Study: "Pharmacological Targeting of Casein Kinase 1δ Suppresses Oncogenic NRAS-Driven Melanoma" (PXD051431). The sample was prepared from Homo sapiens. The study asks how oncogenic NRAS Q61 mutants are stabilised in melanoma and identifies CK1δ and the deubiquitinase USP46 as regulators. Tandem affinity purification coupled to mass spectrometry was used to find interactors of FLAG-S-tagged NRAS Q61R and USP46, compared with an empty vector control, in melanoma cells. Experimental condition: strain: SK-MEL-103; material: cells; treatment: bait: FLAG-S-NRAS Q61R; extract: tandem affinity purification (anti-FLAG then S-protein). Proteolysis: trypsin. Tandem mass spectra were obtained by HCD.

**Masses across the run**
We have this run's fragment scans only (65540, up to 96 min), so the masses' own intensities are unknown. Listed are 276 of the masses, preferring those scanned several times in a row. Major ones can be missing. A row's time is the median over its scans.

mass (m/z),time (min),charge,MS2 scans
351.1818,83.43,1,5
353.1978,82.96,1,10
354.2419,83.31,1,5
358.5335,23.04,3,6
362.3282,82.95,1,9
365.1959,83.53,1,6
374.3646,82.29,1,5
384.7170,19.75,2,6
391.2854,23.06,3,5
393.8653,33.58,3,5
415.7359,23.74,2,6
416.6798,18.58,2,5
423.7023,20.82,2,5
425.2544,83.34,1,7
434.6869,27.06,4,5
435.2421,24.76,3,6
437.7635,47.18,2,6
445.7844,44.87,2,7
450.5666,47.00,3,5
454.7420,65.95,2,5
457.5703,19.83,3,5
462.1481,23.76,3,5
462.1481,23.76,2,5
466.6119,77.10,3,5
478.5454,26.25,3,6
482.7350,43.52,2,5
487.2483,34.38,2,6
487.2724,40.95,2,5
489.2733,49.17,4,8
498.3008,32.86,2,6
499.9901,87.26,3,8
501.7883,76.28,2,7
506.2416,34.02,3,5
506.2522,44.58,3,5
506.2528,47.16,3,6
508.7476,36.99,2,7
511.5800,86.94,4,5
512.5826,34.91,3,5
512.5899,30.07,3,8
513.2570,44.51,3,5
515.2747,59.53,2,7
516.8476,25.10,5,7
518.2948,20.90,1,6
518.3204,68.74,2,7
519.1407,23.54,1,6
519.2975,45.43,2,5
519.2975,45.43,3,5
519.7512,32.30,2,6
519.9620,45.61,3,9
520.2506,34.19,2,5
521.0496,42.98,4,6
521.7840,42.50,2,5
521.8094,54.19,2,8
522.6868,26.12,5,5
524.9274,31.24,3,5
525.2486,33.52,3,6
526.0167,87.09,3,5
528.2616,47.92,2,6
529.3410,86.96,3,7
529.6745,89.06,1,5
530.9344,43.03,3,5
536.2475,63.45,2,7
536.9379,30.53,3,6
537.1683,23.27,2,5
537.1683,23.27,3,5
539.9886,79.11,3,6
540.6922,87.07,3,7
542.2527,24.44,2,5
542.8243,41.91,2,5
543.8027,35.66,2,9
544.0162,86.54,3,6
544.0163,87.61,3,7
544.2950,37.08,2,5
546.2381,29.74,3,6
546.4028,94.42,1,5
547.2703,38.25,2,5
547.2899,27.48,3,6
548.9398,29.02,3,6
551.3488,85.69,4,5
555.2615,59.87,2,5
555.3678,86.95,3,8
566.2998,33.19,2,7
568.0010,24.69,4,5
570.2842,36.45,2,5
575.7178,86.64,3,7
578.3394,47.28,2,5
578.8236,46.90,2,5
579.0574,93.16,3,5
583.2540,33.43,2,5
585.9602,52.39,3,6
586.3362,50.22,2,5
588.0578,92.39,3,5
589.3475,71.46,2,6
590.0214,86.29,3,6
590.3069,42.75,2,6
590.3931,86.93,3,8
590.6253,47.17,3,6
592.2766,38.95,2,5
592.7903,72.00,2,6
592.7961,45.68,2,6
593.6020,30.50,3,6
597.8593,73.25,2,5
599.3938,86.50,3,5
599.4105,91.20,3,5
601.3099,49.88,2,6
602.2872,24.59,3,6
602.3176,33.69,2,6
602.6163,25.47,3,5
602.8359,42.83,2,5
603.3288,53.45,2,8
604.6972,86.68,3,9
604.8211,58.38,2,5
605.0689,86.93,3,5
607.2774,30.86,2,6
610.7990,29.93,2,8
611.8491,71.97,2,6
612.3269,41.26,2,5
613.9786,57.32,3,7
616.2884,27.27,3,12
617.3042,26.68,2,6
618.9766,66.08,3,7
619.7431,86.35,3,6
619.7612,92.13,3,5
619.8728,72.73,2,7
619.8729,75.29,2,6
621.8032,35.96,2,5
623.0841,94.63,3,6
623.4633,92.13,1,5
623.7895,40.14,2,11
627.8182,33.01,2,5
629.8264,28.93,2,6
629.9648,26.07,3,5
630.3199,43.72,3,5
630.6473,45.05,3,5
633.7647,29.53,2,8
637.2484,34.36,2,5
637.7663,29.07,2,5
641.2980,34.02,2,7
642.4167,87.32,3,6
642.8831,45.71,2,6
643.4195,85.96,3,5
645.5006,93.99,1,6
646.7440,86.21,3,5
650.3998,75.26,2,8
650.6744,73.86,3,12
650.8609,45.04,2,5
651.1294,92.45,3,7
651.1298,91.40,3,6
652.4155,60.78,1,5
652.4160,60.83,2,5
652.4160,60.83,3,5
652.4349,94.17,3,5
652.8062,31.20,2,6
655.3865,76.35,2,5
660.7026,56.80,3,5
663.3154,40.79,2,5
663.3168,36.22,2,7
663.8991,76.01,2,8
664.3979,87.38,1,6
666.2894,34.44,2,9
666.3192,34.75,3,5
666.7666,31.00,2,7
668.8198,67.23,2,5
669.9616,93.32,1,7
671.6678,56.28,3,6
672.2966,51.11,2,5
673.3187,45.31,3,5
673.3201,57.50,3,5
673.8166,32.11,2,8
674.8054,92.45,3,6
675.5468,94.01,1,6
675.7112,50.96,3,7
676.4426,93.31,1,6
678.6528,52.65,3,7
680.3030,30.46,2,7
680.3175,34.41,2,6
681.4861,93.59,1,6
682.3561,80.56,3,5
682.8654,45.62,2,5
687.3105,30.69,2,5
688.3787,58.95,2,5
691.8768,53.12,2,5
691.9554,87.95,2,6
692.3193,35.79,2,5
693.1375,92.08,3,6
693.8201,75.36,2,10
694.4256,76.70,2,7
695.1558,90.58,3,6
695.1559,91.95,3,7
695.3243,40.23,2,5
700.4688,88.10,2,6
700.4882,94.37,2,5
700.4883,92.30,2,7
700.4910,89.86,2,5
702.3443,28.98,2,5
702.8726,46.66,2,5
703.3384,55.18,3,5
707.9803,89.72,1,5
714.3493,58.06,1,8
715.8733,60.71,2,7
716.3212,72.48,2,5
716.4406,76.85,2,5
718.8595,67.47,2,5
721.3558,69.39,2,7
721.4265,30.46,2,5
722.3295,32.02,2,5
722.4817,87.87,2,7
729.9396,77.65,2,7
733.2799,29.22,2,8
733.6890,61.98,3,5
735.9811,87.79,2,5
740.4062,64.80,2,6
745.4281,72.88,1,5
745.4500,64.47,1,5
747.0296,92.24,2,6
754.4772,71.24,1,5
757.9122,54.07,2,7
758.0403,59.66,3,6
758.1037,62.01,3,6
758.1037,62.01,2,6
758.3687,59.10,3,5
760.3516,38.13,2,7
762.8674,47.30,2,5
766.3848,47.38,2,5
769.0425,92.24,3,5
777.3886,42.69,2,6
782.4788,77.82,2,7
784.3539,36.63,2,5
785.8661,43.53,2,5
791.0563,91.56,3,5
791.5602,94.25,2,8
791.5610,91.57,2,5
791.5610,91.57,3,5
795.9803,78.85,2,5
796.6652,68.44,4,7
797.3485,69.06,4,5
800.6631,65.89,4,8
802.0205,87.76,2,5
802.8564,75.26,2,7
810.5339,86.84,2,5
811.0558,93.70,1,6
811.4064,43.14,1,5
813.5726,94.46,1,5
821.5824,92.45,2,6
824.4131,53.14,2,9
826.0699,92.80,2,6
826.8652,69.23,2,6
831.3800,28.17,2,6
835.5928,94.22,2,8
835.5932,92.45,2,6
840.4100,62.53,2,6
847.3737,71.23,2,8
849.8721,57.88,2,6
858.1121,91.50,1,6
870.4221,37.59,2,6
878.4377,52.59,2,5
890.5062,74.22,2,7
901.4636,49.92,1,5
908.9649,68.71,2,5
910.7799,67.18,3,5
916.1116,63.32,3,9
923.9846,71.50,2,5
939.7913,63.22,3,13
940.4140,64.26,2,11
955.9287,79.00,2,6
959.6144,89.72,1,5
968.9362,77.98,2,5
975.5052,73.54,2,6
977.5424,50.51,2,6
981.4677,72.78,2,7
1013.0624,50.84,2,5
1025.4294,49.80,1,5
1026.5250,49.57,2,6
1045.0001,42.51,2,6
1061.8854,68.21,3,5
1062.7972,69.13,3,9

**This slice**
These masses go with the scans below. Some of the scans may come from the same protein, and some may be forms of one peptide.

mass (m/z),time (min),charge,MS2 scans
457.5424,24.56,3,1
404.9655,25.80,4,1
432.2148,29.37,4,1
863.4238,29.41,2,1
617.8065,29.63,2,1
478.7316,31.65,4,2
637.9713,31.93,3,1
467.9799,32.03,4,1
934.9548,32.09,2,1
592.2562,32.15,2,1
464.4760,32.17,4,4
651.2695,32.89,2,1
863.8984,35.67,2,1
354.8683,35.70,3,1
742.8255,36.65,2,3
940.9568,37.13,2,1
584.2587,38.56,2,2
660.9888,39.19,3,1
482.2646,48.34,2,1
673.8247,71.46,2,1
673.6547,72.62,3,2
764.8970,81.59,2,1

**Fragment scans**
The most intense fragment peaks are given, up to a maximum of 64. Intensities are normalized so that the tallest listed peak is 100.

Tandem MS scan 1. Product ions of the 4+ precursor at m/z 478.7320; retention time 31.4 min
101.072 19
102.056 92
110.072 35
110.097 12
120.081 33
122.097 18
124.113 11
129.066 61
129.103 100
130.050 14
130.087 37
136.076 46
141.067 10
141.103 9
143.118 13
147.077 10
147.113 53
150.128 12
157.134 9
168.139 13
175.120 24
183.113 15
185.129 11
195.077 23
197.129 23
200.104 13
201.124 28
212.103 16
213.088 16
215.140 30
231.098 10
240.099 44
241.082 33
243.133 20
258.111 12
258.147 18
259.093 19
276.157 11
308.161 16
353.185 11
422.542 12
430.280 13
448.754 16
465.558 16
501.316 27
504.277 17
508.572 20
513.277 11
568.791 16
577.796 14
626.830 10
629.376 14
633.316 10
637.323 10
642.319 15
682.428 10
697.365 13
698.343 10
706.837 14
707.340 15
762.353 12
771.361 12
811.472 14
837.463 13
Candidate: EQLEEEEEAKH[+57.0215]NLEK (medium, 70%)
From: Myosin-9 (MYH9, P35579), if the peptide is right
Annotated peaks: 147.113: y1, 276.157: y2, 697.365: y5, 448.754: y7²⁺, 513.277: y8²⁺, 577.796: y9²⁺, 642.319: y10²⁺, 706.837: y11²⁺, 771.361: y12²⁺, 258.111: b2, 129.103: y1-H2O, 130.087: y1-NH3, 258.147: y2-H2O, 568.791: y9-H2O²⁺, 633.316: y10-H2O²⁺, 762.353: y12-H2O²⁺, 240.099: b2-H2O, 241.082: b2-NH3, 353.185: b3-H2O, 102.056: a1, 101.072: imm Q, 110.072: imm H, 707.340: y11²⁺ isotope

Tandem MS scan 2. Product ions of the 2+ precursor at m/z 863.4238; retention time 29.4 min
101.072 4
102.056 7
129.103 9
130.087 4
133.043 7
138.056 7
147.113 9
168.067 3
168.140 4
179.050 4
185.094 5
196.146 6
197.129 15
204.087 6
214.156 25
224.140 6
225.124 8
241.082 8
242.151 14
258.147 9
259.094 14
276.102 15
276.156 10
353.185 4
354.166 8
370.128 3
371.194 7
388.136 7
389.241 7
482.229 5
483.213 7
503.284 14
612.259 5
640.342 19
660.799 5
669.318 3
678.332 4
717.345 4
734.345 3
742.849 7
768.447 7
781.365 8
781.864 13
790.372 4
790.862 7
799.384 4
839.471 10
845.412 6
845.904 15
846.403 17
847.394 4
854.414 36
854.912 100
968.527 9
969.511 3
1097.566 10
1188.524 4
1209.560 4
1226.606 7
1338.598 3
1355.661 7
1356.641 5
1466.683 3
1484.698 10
Candidate: QLEEEEEAKHNLEK (high, 99%)
From: Myosin-9 (MYH9, P35579)
Annotated peaks: 147.113: y1, 276.156: y2, 389.241: y3, 503.284: y4, 640.342: y5, 768.447: y6, 839.471: y7, 968.527: y8, 1097.566: y9, 1226.606: y10, 1355.661: y11, 678.332: y11²⁺, 1484.698: y12, 742.849: y12²⁺, 799.384: y13²⁺, 242.151: b2, 371.194: b3, 790.372: b13²⁺, 129.103: y1-H2O, 130.087: y1-NH3, 258.147: y2-H2O, 1209.560: y10-NH3, 1338.598: y11-NH3, 669.318: y11-H2O²⁺, 1466.683: y12-H2O, 734.345: y12-NH3²⁺, 224.140: b2-H2O, 225.124: b2-NH3, 353.185: b3-H2O, 354.166: b3-NH3, 482.229: b4-H2O, 483.213: b4-NH3, 612.259: b5-NH3, 660.799: b11-NH3²⁺, 781.365: b13-H2O²⁺, 781.864: b13-NH3²⁺, 101.072: a1, 214.156: a2, 854.414: parent-H2O²⁺, 854.912: parent-NH3²⁺, 241.082: int EE-H2O, 259.094: int EE, 370.128: int EEE-H2O, 388.136: int EEE, 102.056: imm E

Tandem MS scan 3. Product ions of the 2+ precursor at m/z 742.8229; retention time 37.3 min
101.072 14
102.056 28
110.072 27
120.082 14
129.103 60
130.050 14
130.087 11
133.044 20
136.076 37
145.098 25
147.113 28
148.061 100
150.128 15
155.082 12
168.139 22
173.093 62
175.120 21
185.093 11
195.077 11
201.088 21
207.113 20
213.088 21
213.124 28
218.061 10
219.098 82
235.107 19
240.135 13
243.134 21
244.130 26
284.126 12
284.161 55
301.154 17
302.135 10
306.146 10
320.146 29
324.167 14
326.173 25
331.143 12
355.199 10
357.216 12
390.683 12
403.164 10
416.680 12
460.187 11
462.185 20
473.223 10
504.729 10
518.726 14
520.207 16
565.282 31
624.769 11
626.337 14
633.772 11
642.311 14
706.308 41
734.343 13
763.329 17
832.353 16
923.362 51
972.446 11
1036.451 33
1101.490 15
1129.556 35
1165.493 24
Candidate: KM[+15.9949]EDSVGC[+57.0215]LETAE (high, 99%)
From: Myosin-9 (MYH9, P35579)
Annotated peaks: 148.061: y1, 219.098: y2, 320.146: y3, 520.207: b4, 706.308: b6, 763.329: b7, 923.362: b8, 462.185: b8²⁺, 1036.451: b9, 518.726: b9²⁺, 1165.493: b10, 633.772: b11²⁺, 130.050: y1-H2O, 201.088: y2-H2O, 302.135: y3-H2O, 642.311: b6-CH4SO, 972.446: b9-CH4SO, 1101.490: b10-CH4SO, 624.769: b11-H2O²⁺, 244.130: int SVG, 331.143: int GC[+57.0215]L, 403.164: int C[+57.0215]LE, 460.187: int GC[+57.0215]LE, 102.056: imm E, 133.044: imm C(cam)

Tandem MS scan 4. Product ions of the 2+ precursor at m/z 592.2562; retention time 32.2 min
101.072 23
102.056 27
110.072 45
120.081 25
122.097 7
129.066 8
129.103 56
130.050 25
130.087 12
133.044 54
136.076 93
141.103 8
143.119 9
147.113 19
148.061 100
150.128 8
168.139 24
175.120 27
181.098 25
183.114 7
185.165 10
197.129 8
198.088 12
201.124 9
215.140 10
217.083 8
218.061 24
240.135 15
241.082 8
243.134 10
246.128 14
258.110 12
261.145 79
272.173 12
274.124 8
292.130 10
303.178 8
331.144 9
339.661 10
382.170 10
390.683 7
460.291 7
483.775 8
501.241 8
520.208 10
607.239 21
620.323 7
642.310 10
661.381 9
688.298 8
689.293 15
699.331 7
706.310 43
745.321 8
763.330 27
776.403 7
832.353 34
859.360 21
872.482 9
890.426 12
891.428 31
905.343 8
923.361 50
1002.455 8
Compared with scan 3, the neutral mass is about 301.13 Da lighter. Recurring here: scan 3's b4, b6, b7, b8 and y1.
Candidate: KM[+15.9949]EDSVGC[+57.0215]LE (high, 99%)
From: Myosin-9 (MYH9, P35579)
Annotated peaks: 148.061: y1, 261.145: y2, 520.208: b4, 607.239: b5, 706.310: b6, 763.330: b7, 382.170: b7²⁺, 923.361: b8, 130.050: y1-H2O, 243.134: y2-H2O, 642.310: b6-CH4SO, 688.298: b6-H2O, 699.331: b7-CH4SO, 745.321: b7-H2O, 859.360: b8-CH4SO, 331.144: int GC[+57.0215]L, 102.056: imm E, 133.044: imm C(cam)

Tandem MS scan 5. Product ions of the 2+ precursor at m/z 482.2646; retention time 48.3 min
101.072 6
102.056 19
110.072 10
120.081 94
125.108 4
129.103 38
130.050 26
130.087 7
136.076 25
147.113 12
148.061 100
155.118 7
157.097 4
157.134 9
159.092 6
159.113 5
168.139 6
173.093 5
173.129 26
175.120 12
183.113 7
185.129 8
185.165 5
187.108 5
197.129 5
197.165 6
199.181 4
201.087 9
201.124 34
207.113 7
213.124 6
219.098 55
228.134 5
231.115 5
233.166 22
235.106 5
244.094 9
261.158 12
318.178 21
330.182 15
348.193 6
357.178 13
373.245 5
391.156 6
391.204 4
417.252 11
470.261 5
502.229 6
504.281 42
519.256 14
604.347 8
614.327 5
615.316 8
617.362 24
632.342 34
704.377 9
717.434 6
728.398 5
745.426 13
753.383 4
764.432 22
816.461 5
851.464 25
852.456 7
Candidate: KFDQLLAE (high, 99%)
From: Myosin-9 (MYH9, P35579) (or a close relative)
Annotated peaks: 148.061: y1, 219.098: y2, 519.256: b4, 632.342: b5, 745.426: b6, 816.461: b7, 130.050: y1-H2O, 201.087: y2-H2O, 502.229: b4-NH3, 614.327: b5-H2O, 615.316: b5-NH3, 728.398: b6-NH3, 604.347: a5, 717.434: a6, 357.178: int DQL, 470.261: int DQLL, 101.072: imm Q, 102.056: imm E, 120.081: imm F

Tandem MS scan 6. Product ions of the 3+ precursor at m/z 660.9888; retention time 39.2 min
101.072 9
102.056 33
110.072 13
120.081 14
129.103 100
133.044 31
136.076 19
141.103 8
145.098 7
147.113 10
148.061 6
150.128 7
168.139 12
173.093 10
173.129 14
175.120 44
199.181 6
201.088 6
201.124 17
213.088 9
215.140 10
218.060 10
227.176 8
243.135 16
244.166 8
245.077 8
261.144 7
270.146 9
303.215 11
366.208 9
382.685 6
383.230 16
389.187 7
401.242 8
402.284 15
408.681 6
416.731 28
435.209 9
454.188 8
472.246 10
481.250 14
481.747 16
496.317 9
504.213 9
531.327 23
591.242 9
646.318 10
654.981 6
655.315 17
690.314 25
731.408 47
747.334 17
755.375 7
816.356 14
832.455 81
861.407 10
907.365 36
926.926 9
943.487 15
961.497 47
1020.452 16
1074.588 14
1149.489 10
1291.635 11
Candidate: KMEDSVGC[+57.0215]LETAEEVKR (high, 99%)
From: Myosin-9 (MYH9, P35579)
Annotated peaks: 175.120: y1, 303.215: y2, 402.284: y3, 531.327: y4, 731.408: y6, 366.208: y6²⁺, 832.455: y7, 416.731: y7²⁺, 961.497: y8, 481.250: y8²⁺, 1074.588: y9, 1291.635: y11, 646.318: y11²⁺, 861.407: y15²⁺, 926.926: y16²⁺, 389.187: b3, 504.213: b4, 591.242: b5, 690.314: b6, 747.334: b7, 907.365: b8, 454.188: b8²⁺, 1020.452: b9, 1149.489: b10, 943.487: y8-H2O, 472.246: y8-H2O²⁺, 654.981: parent-H2O³⁺, 655.315: parent-NH3³⁺, 145.098: int TA-CO, 173.093: int TA, 201.088: int AE, 215.140: int LE-CO, 218.060: int GC[+57.0215], 243.135: int LE, 245.077: int ED, 102.056: imm E, 133.044: imm C(cam), 481.747: y8²⁺ isotope

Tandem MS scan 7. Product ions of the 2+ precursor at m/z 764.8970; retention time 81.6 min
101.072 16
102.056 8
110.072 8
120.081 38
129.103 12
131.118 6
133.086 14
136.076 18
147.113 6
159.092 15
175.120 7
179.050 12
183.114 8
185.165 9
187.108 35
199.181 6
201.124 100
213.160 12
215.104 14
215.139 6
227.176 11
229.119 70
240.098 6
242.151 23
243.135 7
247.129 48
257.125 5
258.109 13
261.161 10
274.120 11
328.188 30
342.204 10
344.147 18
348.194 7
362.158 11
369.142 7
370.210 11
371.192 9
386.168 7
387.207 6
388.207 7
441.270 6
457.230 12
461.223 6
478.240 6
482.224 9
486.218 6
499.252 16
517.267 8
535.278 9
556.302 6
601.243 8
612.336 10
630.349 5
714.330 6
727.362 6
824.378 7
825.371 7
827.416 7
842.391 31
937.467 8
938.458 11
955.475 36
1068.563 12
Candidate: LQQELDDLLVDLD (high, 99%)
From: Myosin-9 (MYH9, P35579)
Annotated peaks: 247.129: y2, 362.158: y3, 461.223: y4, 242.151: b2, 370.210: b3, 499.252: b4, 612.336: b5, 727.362: b6, 842.391: b7, 955.475: b8, 1068.563: b9, 229.119: y2-H2O, 344.147: y3-H2O, 556.302: y5-H2O, 482.224: b4-NH3, 824.378: b7-H2O, 825.371: b7-NH3, 937.467: b8-H2O, 328.188: int LVD, 342.204: int DLL, 371.192: int QEL, 386.168: int QQE, 441.270: int DLLV, 457.230: int LDDL, 486.218: int QELD, 101.072: imm Q, 102.056: imm E

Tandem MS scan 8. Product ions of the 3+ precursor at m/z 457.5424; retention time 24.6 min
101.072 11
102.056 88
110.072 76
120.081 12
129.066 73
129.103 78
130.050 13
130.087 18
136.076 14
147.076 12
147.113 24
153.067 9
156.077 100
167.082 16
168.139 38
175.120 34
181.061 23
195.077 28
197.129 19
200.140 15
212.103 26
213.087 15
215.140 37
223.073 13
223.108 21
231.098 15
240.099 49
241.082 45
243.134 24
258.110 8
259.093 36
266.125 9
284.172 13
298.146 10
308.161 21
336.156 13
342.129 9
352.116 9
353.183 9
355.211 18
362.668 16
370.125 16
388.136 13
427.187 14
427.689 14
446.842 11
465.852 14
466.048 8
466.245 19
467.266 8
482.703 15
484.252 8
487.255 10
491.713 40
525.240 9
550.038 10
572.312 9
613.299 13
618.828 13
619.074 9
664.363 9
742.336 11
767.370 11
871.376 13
Candidate: EQLEEEEEAKH (high, 99%)
From: Myosin-9 (MYH9, P35579)
Annotated peaks: 156.077: y1, 284.172: y2, 355.211: y3, 484.252: y4, 613.299: y5, 742.336: y6, 871.376: y7, 258.110: b2, 466.245: y4-H2O, 298.146: y5-H2O²⁺, 362.668: y6-H2O²⁺, 427.187: y7-H2O²⁺, 491.713: y8-H2O²⁺, 240.099: b2-H2O, 241.082: b2-NH3, 353.183: b3-H2O, 102.056: a1, 370.125: int EEE-H2O, 388.136: int EEE, 101.072: imm Q, 110.072: imm H, 427.689: y7-H2O²⁺ isotope

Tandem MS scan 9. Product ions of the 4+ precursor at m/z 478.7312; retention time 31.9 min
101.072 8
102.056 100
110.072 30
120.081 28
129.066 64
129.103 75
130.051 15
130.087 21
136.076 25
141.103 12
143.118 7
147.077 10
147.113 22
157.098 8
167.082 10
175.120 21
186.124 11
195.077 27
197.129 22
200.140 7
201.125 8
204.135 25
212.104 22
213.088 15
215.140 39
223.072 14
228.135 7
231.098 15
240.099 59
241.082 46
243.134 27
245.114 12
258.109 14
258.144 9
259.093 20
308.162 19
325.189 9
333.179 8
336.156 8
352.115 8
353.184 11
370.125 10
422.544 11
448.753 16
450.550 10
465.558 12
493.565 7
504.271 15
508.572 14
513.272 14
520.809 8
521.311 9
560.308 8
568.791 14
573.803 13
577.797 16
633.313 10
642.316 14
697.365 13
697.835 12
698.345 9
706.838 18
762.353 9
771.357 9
Candidate: EQLEEEEEAKHNLE[+57.0215]K (low, 60%) or EQLEEEEEAKH[+57.0215]NLEK (very low, 10%)
From: Myosin-9 (MYH9, P35579), if the peptide is right
Annotated peaks (top candidate): 147.113: y1, 333.179: y2, 560.308: y4, 697.365: y5, 448.753: y7²⁺, 513.272: y8²⁺, 577.797: y9²⁺, 642.316: y10²⁺, 706.838: y11²⁺, 771.357: y12²⁺, 258.109: b2, 129.103: y1-H2O, 130.087: y1-NH3, 504.271: y8-H2O²⁺, 568.791: y9-H2O²⁺, 633.313: y10-H2O²⁺, 697.835: y11-H2O²⁺, 762.353: y12-H2O²⁺, 240.099: b2-H2O, 241.082: b2-NH3, 353.184: b3-H2O, 102.056: a1, 200.140: int AK, 215.140: int LE-CO, 228.135: int NL, 231.098: int EE-CO, 243.134: int LE, 259.093: int EE, 101.072: imm Q, 110.072: imm H

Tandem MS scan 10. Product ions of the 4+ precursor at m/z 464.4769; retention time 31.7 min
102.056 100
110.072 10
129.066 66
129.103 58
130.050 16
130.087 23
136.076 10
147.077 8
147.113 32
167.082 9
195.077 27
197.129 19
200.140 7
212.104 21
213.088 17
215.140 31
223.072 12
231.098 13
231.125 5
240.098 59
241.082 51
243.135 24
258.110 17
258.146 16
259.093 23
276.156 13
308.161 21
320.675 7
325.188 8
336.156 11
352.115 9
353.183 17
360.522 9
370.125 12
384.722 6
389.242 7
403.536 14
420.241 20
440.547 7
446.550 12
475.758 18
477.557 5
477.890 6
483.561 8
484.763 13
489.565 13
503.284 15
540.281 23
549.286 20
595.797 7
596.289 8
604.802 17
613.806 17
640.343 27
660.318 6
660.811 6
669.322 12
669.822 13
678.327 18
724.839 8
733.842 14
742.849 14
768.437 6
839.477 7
Against scan 2, this peptide measures about 129.05 Da heavier. Shared peaks include scan 2's y2, y3, y4, y5, y6, y7, y11²⁺ and y12²⁺.
Candidate: EQLEEEEEAKHNLEK (high, 99%)
From: Myosin-9 (MYH9, P35579)
Annotated peaks: 147.113: y1, 276.156: y2, 389.242: y3, 503.284: y4, 640.343: y5, 320.675: y5²⁺, 768.437: y6, 384.722: y6²⁺, 839.477: y7, 420.241: y7²⁺, 484.763: y8²⁺, 549.286: y9²⁺, 613.806: y10²⁺, 678.327: y11²⁺, 742.849: y12²⁺, 258.110: b2, 129.103: y1-H2O, 130.087: y1-NH3, 258.146: y2-H2O, 475.758: y8-H2O²⁺, 540.281: y9-H2O²⁺, 604.802: y10-H2O²⁺, 669.322: y11-H2O²⁺, 733.842: y12-H2O²⁺, 240.098: b2-H2O, 241.082: b2-NH3, 353.183: b3-H2O, 102.056: a1, 200.140: int AK, 215.140: int LE-CO, 231.098: int EE-CO, 243.135: int LE, 259.093: int EE, 110.072: imm H, 669.822: y11-H2O²⁺ isotope

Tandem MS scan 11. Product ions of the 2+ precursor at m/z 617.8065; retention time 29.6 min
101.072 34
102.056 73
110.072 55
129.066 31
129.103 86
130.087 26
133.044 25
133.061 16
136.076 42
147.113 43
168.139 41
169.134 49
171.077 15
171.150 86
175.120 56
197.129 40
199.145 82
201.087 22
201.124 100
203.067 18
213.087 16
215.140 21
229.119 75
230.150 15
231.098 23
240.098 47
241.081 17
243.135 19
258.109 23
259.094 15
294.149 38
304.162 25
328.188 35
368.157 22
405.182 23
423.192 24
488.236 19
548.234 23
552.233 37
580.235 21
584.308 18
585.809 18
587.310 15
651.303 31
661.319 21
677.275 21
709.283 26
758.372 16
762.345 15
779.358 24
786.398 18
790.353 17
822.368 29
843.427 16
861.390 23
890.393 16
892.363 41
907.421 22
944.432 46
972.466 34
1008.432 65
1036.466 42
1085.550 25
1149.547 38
Candidate: none found

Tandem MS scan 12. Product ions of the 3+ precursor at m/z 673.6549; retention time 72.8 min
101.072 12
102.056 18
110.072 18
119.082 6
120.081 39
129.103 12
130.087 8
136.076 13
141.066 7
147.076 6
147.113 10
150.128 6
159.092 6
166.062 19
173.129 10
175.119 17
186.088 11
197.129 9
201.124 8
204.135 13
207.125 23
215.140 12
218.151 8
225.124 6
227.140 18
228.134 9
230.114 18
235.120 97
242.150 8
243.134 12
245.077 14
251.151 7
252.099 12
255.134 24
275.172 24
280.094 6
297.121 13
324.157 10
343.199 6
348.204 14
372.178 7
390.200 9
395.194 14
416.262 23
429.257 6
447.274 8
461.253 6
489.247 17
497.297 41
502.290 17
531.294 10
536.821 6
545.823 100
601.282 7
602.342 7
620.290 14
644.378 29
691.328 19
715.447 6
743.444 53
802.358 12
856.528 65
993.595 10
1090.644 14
Candidate: TQLEELEDELQATED[+57.0215]AK (very low, 35%)
From: Myosin-9 (MYH9, P35579) (or a close relative), if the peptide is right
Annotated peaks: 147.113: y1, 218.151: y2, 390.200: y3, 620.290: y5, 691.328: y6, 230.114: b2, 343.199: b3, 601.282: b5, 129.103: y1-H2O, 130.087: y1-NH3, 201.124: y2-NH3, 802.358: y7-NH3, 101.072: imm Q, 102.056: imm E

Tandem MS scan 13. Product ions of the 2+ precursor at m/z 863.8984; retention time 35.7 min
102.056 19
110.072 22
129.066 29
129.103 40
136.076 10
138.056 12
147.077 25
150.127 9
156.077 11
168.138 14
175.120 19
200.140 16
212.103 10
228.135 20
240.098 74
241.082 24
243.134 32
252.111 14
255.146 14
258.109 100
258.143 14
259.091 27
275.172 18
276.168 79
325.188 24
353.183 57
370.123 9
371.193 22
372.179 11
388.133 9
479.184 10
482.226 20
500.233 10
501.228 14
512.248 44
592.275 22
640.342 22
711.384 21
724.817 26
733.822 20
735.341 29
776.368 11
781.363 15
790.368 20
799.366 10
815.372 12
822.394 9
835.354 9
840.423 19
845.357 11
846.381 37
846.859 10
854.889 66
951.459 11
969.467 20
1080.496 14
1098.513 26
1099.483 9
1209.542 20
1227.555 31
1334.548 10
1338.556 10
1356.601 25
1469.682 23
Against scan 10, this peptide measures about 128.10 Da lighter. The peaks in common include that scan's b2. Shifted by that mass: scan 10's y5 to 512.248 (y4 here), y6 to 640.342 (y5 here), y7 to 711.384 (y6 here).
Candidate: EQLEEEEEAKHNLE (high, 99%)
From: Myosin-9 (MYH9, P35579)
Annotated peaks: 512.248: y4, 640.342: y5, 711.384: y6, 840.423: y7, 969.467: y8, 1098.513: y9, 1227.555: y10, 1356.601: y11, 1469.682: y12, 735.341: y12²⁺, 799.366: y13²⁺, 258.109: b2, 371.193: b3, 500.233: b4, 733.822: b12²⁺, 790.368: b13²⁺, 243.134: y2-H2O, 951.459: y8-H2O, 1080.496: y9-H2O, 1209.542: y10-H2O, 240.098: b2-H2O, 241.082: b2-NH3, 353.183: b3-H2O, 482.226: b4-H2O, 724.817: b12-H2O²⁺, 781.363: b13-H2O²⁺, 102.056: a1, 854.889: parent-H2O²⁺, 200.140: int AK, 228.135: int NL, 252.111: int HN, 259.091: int EE, 370.123: int EEE-H2O, 372.179: int LEE, 388.133: int EEE, 110.072: imm H

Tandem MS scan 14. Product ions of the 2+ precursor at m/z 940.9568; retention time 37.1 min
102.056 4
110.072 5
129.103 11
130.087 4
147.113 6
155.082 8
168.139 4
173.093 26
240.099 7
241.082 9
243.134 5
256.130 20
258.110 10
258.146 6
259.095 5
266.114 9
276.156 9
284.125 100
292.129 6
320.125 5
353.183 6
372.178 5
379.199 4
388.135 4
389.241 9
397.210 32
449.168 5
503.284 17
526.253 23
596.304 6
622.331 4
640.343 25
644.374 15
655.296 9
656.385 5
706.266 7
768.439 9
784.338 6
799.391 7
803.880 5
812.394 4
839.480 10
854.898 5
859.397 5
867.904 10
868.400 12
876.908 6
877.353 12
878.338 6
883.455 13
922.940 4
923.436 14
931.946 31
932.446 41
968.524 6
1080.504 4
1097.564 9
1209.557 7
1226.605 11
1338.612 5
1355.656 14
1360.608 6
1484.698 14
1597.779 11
Compared with scan 10, the neutral mass is about 26.02 Da heavier. Shared peaks include scan 10's y1, y2, y3, y4, y5, y6 and y7. Shifted by that mass: that scan's b2 to 284.125.
Candidate: [+26.0157]-EQLEEEEEAKHNLEK (fairly high, 85%)
From: Myosin-9 (MYH9, P35579)
Annotated peaks: 147.113: y1, 276.156: y2, 389.241: y3, 503.284: y4, 640.343: y5, 768.439: y6, 839.480: y7, 968.524: y8, 1097.564: y9, 1226.605: y10, 1355.656: y11, 1484.698: y12, 1597.779: y13, 799.391: y13²⁺, 284.125: b2, 397.210: b3, 526.253: b4, 655.296: b5, 784.338: b6, 867.904: b14²⁺, 129.103: y1-H2O, 130.087: y1-NH3, 258.146: y2-H2O, 622.331: y5-H2O, 1338.612: y11-NH3, 266.114: b2-H2O, 379.199: b3-H2O, 1360.608: b11-H2O, 256.130: a2, 931.946: parent-H2O²⁺, 932.446: parent-NH3²⁺, 241.082: int EE-H2O, 243.134: int LE, 259.095: int EE, 372.178: int LEE, 388.135: int EEE, 102.056: imm E, 110.072: imm H, 868.400: b14²⁺ isotope

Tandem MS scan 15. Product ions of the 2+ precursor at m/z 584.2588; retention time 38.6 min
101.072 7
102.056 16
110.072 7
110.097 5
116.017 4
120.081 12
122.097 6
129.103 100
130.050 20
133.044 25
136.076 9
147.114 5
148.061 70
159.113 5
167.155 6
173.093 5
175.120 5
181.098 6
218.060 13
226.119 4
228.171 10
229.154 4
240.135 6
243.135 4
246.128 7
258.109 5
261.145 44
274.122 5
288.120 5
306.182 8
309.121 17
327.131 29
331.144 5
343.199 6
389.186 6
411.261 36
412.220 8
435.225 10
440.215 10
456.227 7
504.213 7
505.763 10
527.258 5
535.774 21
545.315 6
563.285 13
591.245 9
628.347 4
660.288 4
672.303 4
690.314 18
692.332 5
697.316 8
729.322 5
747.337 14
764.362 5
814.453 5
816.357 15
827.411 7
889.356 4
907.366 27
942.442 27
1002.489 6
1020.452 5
Against scan 4, the neutral mass is about 15.99 Da lighter. The peaks in common include scan 4's y1 and y2. Shifted by that mass: that scan's b4 to 504.213, b5 to 591.245, b6 to 690.314, b7 to 747.337, b8 to 907.366.
Candidate: KMEDSVGC[+57.0215]LE (high, 99%)
From: Myosin-9 (MYH9, P35579)
Annotated peaks: 148.061: y1, 261.145: y2, 389.186: b3, 504.213: b4, 591.245: b5, 690.314: b6, 747.337: b7, 907.366: b8, 1020.452: b9, 130.050: y1-H2O, 243.135: y2-H2O, 672.303: b6-H2O, 729.322: b7-H2O, 889.356: b8-H2O, 331.144: int GC[+57.0215]L, 102.056: imm E, 133.044: imm C(cam)

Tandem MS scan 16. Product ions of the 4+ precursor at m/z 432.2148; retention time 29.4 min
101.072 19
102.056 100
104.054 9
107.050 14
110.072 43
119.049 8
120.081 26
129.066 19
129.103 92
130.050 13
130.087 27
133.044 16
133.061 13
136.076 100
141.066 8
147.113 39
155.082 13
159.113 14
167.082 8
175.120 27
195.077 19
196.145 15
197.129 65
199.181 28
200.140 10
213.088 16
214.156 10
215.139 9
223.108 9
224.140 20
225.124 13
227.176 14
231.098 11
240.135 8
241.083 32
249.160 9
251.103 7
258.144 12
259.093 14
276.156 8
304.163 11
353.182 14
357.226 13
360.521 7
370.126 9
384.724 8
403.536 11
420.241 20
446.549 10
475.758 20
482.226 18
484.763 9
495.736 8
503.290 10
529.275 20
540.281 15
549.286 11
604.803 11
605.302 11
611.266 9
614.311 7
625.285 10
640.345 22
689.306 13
The same neutral mass as scan 2, at another charge and at about the same time. Recurring here: scan 2's y1, y2, y4 and y5.
Candidate: QLEEEEEAKHNLEK (high, 99%)
From: Myosin-9 (MYH9, P35579)
Annotated peaks: 147.113: y1, 276.156: y2, 503.290: y4, 640.345: y5, 384.724: y6²⁺, 420.241: y7²⁺, 484.763: y8²⁺, 549.286: y9²⁺, 129.103: y1-H2O, 130.087: y1-NH3, 258.144: y2-H2O, 475.758: y8-H2O²⁺, 540.281: y9-H2O²⁺, 604.803: y10-H2O²⁺, 224.140: b2-H2O, 225.124: b2-NH3, 353.182: b3-H2O, 482.226: b4-H2O, 611.266: b5-H2O, 101.072: a1, 214.156: a2, 102.056: imm E, 110.072: imm H, 605.302: y10-H2O²⁺ isotope

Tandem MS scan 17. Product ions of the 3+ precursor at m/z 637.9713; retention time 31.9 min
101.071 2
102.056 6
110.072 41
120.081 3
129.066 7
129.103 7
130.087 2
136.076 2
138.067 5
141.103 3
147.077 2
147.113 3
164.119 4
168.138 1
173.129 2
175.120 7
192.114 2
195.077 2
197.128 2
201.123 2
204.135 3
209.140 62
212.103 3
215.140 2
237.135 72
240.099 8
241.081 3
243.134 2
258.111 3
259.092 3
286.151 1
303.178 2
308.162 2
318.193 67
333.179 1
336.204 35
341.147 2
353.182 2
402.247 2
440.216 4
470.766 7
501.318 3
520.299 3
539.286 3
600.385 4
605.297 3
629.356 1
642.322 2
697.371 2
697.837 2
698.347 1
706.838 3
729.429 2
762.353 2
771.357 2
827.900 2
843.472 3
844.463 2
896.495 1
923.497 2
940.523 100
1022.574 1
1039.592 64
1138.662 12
Candidate: EQLEEEEEAKHNLE[+57.0215]K (very low, 30%) or EQLEEEEEAKH[+57.0215]NLEK (very low, 5%)
From: Myosin-9 (MYH9, P35579), if the peptide is right
Annotated peaks (top candidate): 147.113: y1, 333.179: y2, 697.371: y5, 896.495: y7, 642.322: y10²⁺, 706.838: y11²⁺, 771.357: y12²⁺, 827.900: y13²⁺, 258.111: b2, 129.103: y1-H2O, 130.087: y1-NH3, 697.837: y11-H2O²⁺, 762.353: y12-H2O²⁺, 240.099: b2-H2O, 241.081: b2-NH3, 353.182: b3-H2O, 102.056: a1, 101.071: imm Q, 110.072: imm H

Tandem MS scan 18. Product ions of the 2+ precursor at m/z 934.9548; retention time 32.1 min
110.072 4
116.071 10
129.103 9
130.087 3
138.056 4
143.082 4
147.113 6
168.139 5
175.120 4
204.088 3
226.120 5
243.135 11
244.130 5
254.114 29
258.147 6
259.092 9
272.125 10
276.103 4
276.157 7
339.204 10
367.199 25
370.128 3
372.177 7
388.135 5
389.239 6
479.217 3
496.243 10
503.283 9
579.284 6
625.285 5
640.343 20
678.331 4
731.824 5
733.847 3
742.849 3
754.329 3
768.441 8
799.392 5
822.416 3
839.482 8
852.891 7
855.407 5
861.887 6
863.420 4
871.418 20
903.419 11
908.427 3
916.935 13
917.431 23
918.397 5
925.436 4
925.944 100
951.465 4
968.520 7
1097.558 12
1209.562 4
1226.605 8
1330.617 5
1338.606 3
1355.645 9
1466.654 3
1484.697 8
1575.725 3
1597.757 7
Relative to scan 10, this peptide measures about 14.02 Da heavier. Shared peaks include that scan's y2, y3, y4, y5, y6, y7, y11²⁺ and y12²⁺. Moved by the same mass: that scan's b2 to 272.125.
Candidate: E[+14.0157]QLEEEEEAKHNLEK (fairly high, 90%)
From: Myosin-9 (MYH9, P35579)
Annotated peaks: 147.113: y1, 276.157: y2, 389.239: y3, 503.283: y4, 640.343: y5, 768.441: y6, 839.482: y7, 968.520: y8, 1097.558: y9, 1226.605: y10, 1355.645: y11, 678.331: y11²⁺, 1484.697: y12, 742.849: y12²⁺, 799.392: y13²⁺, 863.420: y14²⁺, 272.125: b2, 129.103: y1-H2O, 130.087: y1-NH3, 258.147: y2-H2O, 733.847: y12-H2O²⁺, 254.114: b2-H2O, 367.199: b3-H2O, 496.243: b4-H2O, 625.285: b5-H2O, 754.329: b6-H2O, 731.824: b12-H2O²⁺, 1575.725: b13-H2O, 852.891: b14-H2O²⁺, 116.071: a1, 244.130: a2, 925.944: parent-H2O²⁺, 243.135: int LE, 259.092: int EE, 370.128: int EEE-H2O, 372.177: int LEE, 388.135: int EEE, 110.072: imm H

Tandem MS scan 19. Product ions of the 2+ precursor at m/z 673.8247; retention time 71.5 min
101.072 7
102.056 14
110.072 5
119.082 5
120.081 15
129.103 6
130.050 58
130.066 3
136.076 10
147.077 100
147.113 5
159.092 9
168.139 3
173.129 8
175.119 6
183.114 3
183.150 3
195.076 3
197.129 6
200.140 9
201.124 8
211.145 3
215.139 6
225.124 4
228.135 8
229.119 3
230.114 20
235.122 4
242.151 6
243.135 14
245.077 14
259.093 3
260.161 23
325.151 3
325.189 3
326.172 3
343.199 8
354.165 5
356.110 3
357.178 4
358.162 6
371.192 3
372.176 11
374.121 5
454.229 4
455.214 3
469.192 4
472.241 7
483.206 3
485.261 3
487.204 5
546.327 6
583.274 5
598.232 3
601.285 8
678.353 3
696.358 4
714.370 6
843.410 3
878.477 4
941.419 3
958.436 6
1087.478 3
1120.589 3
Candidate: TQLEELEDELQ (high, 99%)
From: Myosin-9 (MYH9, P35579) (or a close relative)
Annotated peaks: 147.077: y1, 260.161: y2, 230.114: b2, 343.199: b3, 472.241: b4, 601.285: b5, 714.370: b6, 843.410: b7, 958.436: b8, 1087.478: b9, 130.050: y1-NH3, 242.151: y2-H2O, 243.135: y2-NH3, 371.192: y3-H2O, 372.176: y3-NH3, 487.204: y4-NH3, 325.189: b3-H2O, 326.172: b3-NH3, 454.229: b4-H2O, 455.214: b4-NH3, 583.274: b5-H2O, 696.358: b6-H2O, 941.419: b8-NH3, 245.077: int ED, 259.093: int EE, 356.110: int EDE-H2O, 358.162: int LED, 374.121: int EDE, 485.261: int LEEL, 101.072: imm Q, 102.056: imm E

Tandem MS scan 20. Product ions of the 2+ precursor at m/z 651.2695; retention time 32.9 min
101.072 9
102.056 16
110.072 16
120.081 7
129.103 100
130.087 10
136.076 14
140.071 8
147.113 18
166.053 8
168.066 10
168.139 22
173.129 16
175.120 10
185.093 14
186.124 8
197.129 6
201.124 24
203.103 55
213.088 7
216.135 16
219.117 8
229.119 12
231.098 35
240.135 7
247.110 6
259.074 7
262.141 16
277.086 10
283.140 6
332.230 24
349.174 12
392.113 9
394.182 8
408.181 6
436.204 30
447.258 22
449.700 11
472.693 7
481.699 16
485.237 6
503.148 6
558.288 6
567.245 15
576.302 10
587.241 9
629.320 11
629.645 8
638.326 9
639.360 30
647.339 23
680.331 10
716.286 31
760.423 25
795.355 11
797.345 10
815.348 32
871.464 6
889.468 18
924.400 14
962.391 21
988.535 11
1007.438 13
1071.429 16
Candidate: TEM[+15.9949]EDLMSSKD (high, 99%)
From: Myosin-9 (MYH9, P35579)
Annotated peaks: 262.141: y2, 349.174: y3, 436.204: y4, 567.245: y5, 680.331: y6, 795.355: y7, 924.400: y8, 1071.429: y9, 231.098: b2, 1007.438: y9-CH4SO, 213.088: b2-H2O, 203.103: a2, 392.113: int M[+15.9949]ED, 102.056: imm E

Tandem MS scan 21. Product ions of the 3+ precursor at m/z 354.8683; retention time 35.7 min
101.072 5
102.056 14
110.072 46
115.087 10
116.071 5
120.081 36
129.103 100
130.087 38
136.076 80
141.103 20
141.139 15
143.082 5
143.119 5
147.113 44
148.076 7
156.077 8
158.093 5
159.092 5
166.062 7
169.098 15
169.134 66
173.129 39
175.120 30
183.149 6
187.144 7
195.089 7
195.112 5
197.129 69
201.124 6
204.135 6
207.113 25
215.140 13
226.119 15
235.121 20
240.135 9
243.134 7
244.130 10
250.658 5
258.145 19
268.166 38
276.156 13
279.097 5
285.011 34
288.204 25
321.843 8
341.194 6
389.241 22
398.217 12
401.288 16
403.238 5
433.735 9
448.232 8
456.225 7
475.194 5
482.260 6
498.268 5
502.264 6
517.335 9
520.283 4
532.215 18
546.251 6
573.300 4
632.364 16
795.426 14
Candidate: [+26.0157]-VAAYDKLEK (medium, 75%)
From: Myosin-9 (MYH9, P35579), if the peptide is right
Annotated peaks: 147.113: y1, 276.156: y2, 389.241: y3, 517.335: y4, 632.364: y5, 795.426: y6, 398.217: y6²⁺, 433.735: y7²⁺, 197.129: b2, 268.166: b3, 546.251: b5, 129.103: y1-H2O, 130.087: y1-NH3, 258.145: y2-H2O, 250.658: y4-NH3²⁺, 169.134: a2, 115.087: int AA-CO, 143.082: int AA, 215.140: int LE-CO, 243.134: int LE, 244.130: int DK, 279.097: int YD, 102.056: imm E, 136.076: imm Y

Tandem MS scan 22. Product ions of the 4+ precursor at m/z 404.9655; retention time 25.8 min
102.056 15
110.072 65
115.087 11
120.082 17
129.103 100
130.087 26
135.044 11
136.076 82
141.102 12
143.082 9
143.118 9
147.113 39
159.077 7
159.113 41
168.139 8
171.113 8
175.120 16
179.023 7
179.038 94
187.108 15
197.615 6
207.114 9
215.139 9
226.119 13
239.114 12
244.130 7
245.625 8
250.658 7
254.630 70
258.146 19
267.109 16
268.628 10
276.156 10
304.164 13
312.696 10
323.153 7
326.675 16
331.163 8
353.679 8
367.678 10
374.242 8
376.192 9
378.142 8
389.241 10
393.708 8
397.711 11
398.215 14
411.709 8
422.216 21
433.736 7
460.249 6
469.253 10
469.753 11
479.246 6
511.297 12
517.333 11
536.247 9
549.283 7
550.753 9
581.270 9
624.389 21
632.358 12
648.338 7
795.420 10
Candidate: HEEK[+57.0215]VAAYDKLEK (medium, 65%) or HEE[+57.0215]KVAAYDKLEK (very low, 10%)
From: Myosin-9 (MYH9, P35579), if the peptide is right
Annotated peaks (top candidate): 147.113: y1, 276.156: y2, 389.241: y3, 517.333: y4, 632.358: y5, 795.420: y6, 398.215: y6²⁺, 433.736: y7²⁺, 469.253: y8²⁺, 267.109: b2, 581.270: b4, 376.192: b6²⁺, 411.709: b7²⁺, 550.753: b9²⁺, 129.103: y1-H2O, 130.087: y1-NH3, 258.146: y2-H2O, 250.658: y4-NH3²⁺, 460.249: y8-H2O²⁺, 378.142: b3-H2O, 367.678: b6-NH3²⁺, 239.114: a2, 102.056: imm E, 110.072: imm H, 136.076: imm Y, 469.753: y8²⁺ isotope

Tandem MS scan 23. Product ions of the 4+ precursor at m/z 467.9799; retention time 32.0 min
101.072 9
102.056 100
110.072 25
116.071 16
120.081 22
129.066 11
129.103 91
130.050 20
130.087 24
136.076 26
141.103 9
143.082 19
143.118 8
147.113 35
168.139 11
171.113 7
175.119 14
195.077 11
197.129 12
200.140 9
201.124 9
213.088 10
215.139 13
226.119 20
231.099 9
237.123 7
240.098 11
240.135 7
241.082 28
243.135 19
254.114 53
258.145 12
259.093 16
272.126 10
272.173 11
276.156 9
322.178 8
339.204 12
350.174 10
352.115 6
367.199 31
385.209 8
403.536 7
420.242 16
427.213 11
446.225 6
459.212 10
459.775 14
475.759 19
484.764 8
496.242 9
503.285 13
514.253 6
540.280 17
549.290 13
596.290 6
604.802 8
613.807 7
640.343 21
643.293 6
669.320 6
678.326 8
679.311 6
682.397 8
The same neutral mass as scan 18, in a different charge state and at about the same time. Recurring here: that scan's b2, y1, y2, y4, y5 and y11²⁺.
Candidate: E[+14.0157]QLEEEEEAKHNLEK (fairly high, 85%)
From: Myosin-9 (MYH9, P35579)
Annotated peaks: 147.113: y1, 276.156: y2, 503.285: y4, 640.343: y5, 420.242: y7²⁺, 484.764: y8²⁺, 549.290: y9²⁺, 613.807: y10²⁺, 678.326: y11²⁺, 272.126: b2, 385.209: b3, 514.253: b4, 643.293: b5, 129.103: y1-H2O, 130.087: y1-NH3, 258.145: y2-H2O, 475.759: y8-H2O²⁺, 540.280: y9-H2O²⁺, 604.802: y10-H2O²⁺, 669.320: y11-H2O²⁺, 254.114: b2-H2O, 367.199: b3-H2O, 496.242: b4-H2O, 116.071: a1, 101.072: imm Q, 102.056: imm E, 110.072: imm H

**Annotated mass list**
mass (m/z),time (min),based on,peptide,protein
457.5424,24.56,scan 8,EQLEEEEEAKH,MYH9
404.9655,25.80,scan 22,HEEK[+57.0215]VAAYDKLEK (uncertain),"MYH9, if the peptide is right"
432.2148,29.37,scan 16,QLEEEEEAKHNLEK,MYH9
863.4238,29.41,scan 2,QLEEEEEAKHNLEK,MYH9
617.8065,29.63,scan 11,unknown,-
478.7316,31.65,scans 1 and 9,EQLEEEEEAKH[+57.0215]NLEK (uncertain),"MYH9, if the peptide is right"
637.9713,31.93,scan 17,EQLEEEEEAKHNLE[+57.0215]K (only a guess),"MYH9, if the peptide is right"
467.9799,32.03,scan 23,E[+14.0157]QLEEEEEAKHNLEK,MYH9
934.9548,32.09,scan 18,E[+14.0157]QLEEEEEAKHNLEK,MYH9
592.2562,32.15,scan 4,KM[+15.9949]EDSVGC[+57.0215]LE,MYH9
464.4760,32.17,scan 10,EQLEEEEEAKHNLEK,MYH9
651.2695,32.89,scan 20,TEM[+15.9949]EDLMSSKD,MYH9
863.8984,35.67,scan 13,EQLEEEEEAKHNLE,MYH9
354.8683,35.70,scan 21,[+26.0157]-VAAYDKLEK (uncertain),"MYH9, if the peptide is right"
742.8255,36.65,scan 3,KM[+15.9949]EDSVGC[+57.0215]LETAE,MYH9
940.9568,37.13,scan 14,[+26.0157]-EQLEEEEEAKHNLEK,MYH9
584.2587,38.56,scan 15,KMEDSVGC[+57.0215]LE,MYH9
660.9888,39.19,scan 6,KMEDSVGC[+57.0215]LETAEEVKR,MYH9
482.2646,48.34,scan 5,KFDQLLAE,MYH9 (or a close relative)
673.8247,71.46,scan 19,TQLEELEDELQ,MYH9 (or a close relative)
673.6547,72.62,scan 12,TQLEELEDELQATED[+57.0215]AK (only a guess),"MYH9 (or a close relative), if the peptide is right"
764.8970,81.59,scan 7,LQQELDDLLVDLD,MYH9

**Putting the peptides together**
- Scans 2, 3, 4, 5, 6, 7, 8, 10, 13, 14, 15, 16, 18, 19, 20 and 23: 11 peptides of Myosin-9 (MYH9, P35579). These scans cover residues 1343-1357, 1372-1388, 1418-1430, 1445-1452, 1504-1514 and 1539-1549 of its 1960 residues. 2 of the peptides could also come from a close relative. Scans 1, 9, 12, 17, 21 and 22 may belong here too.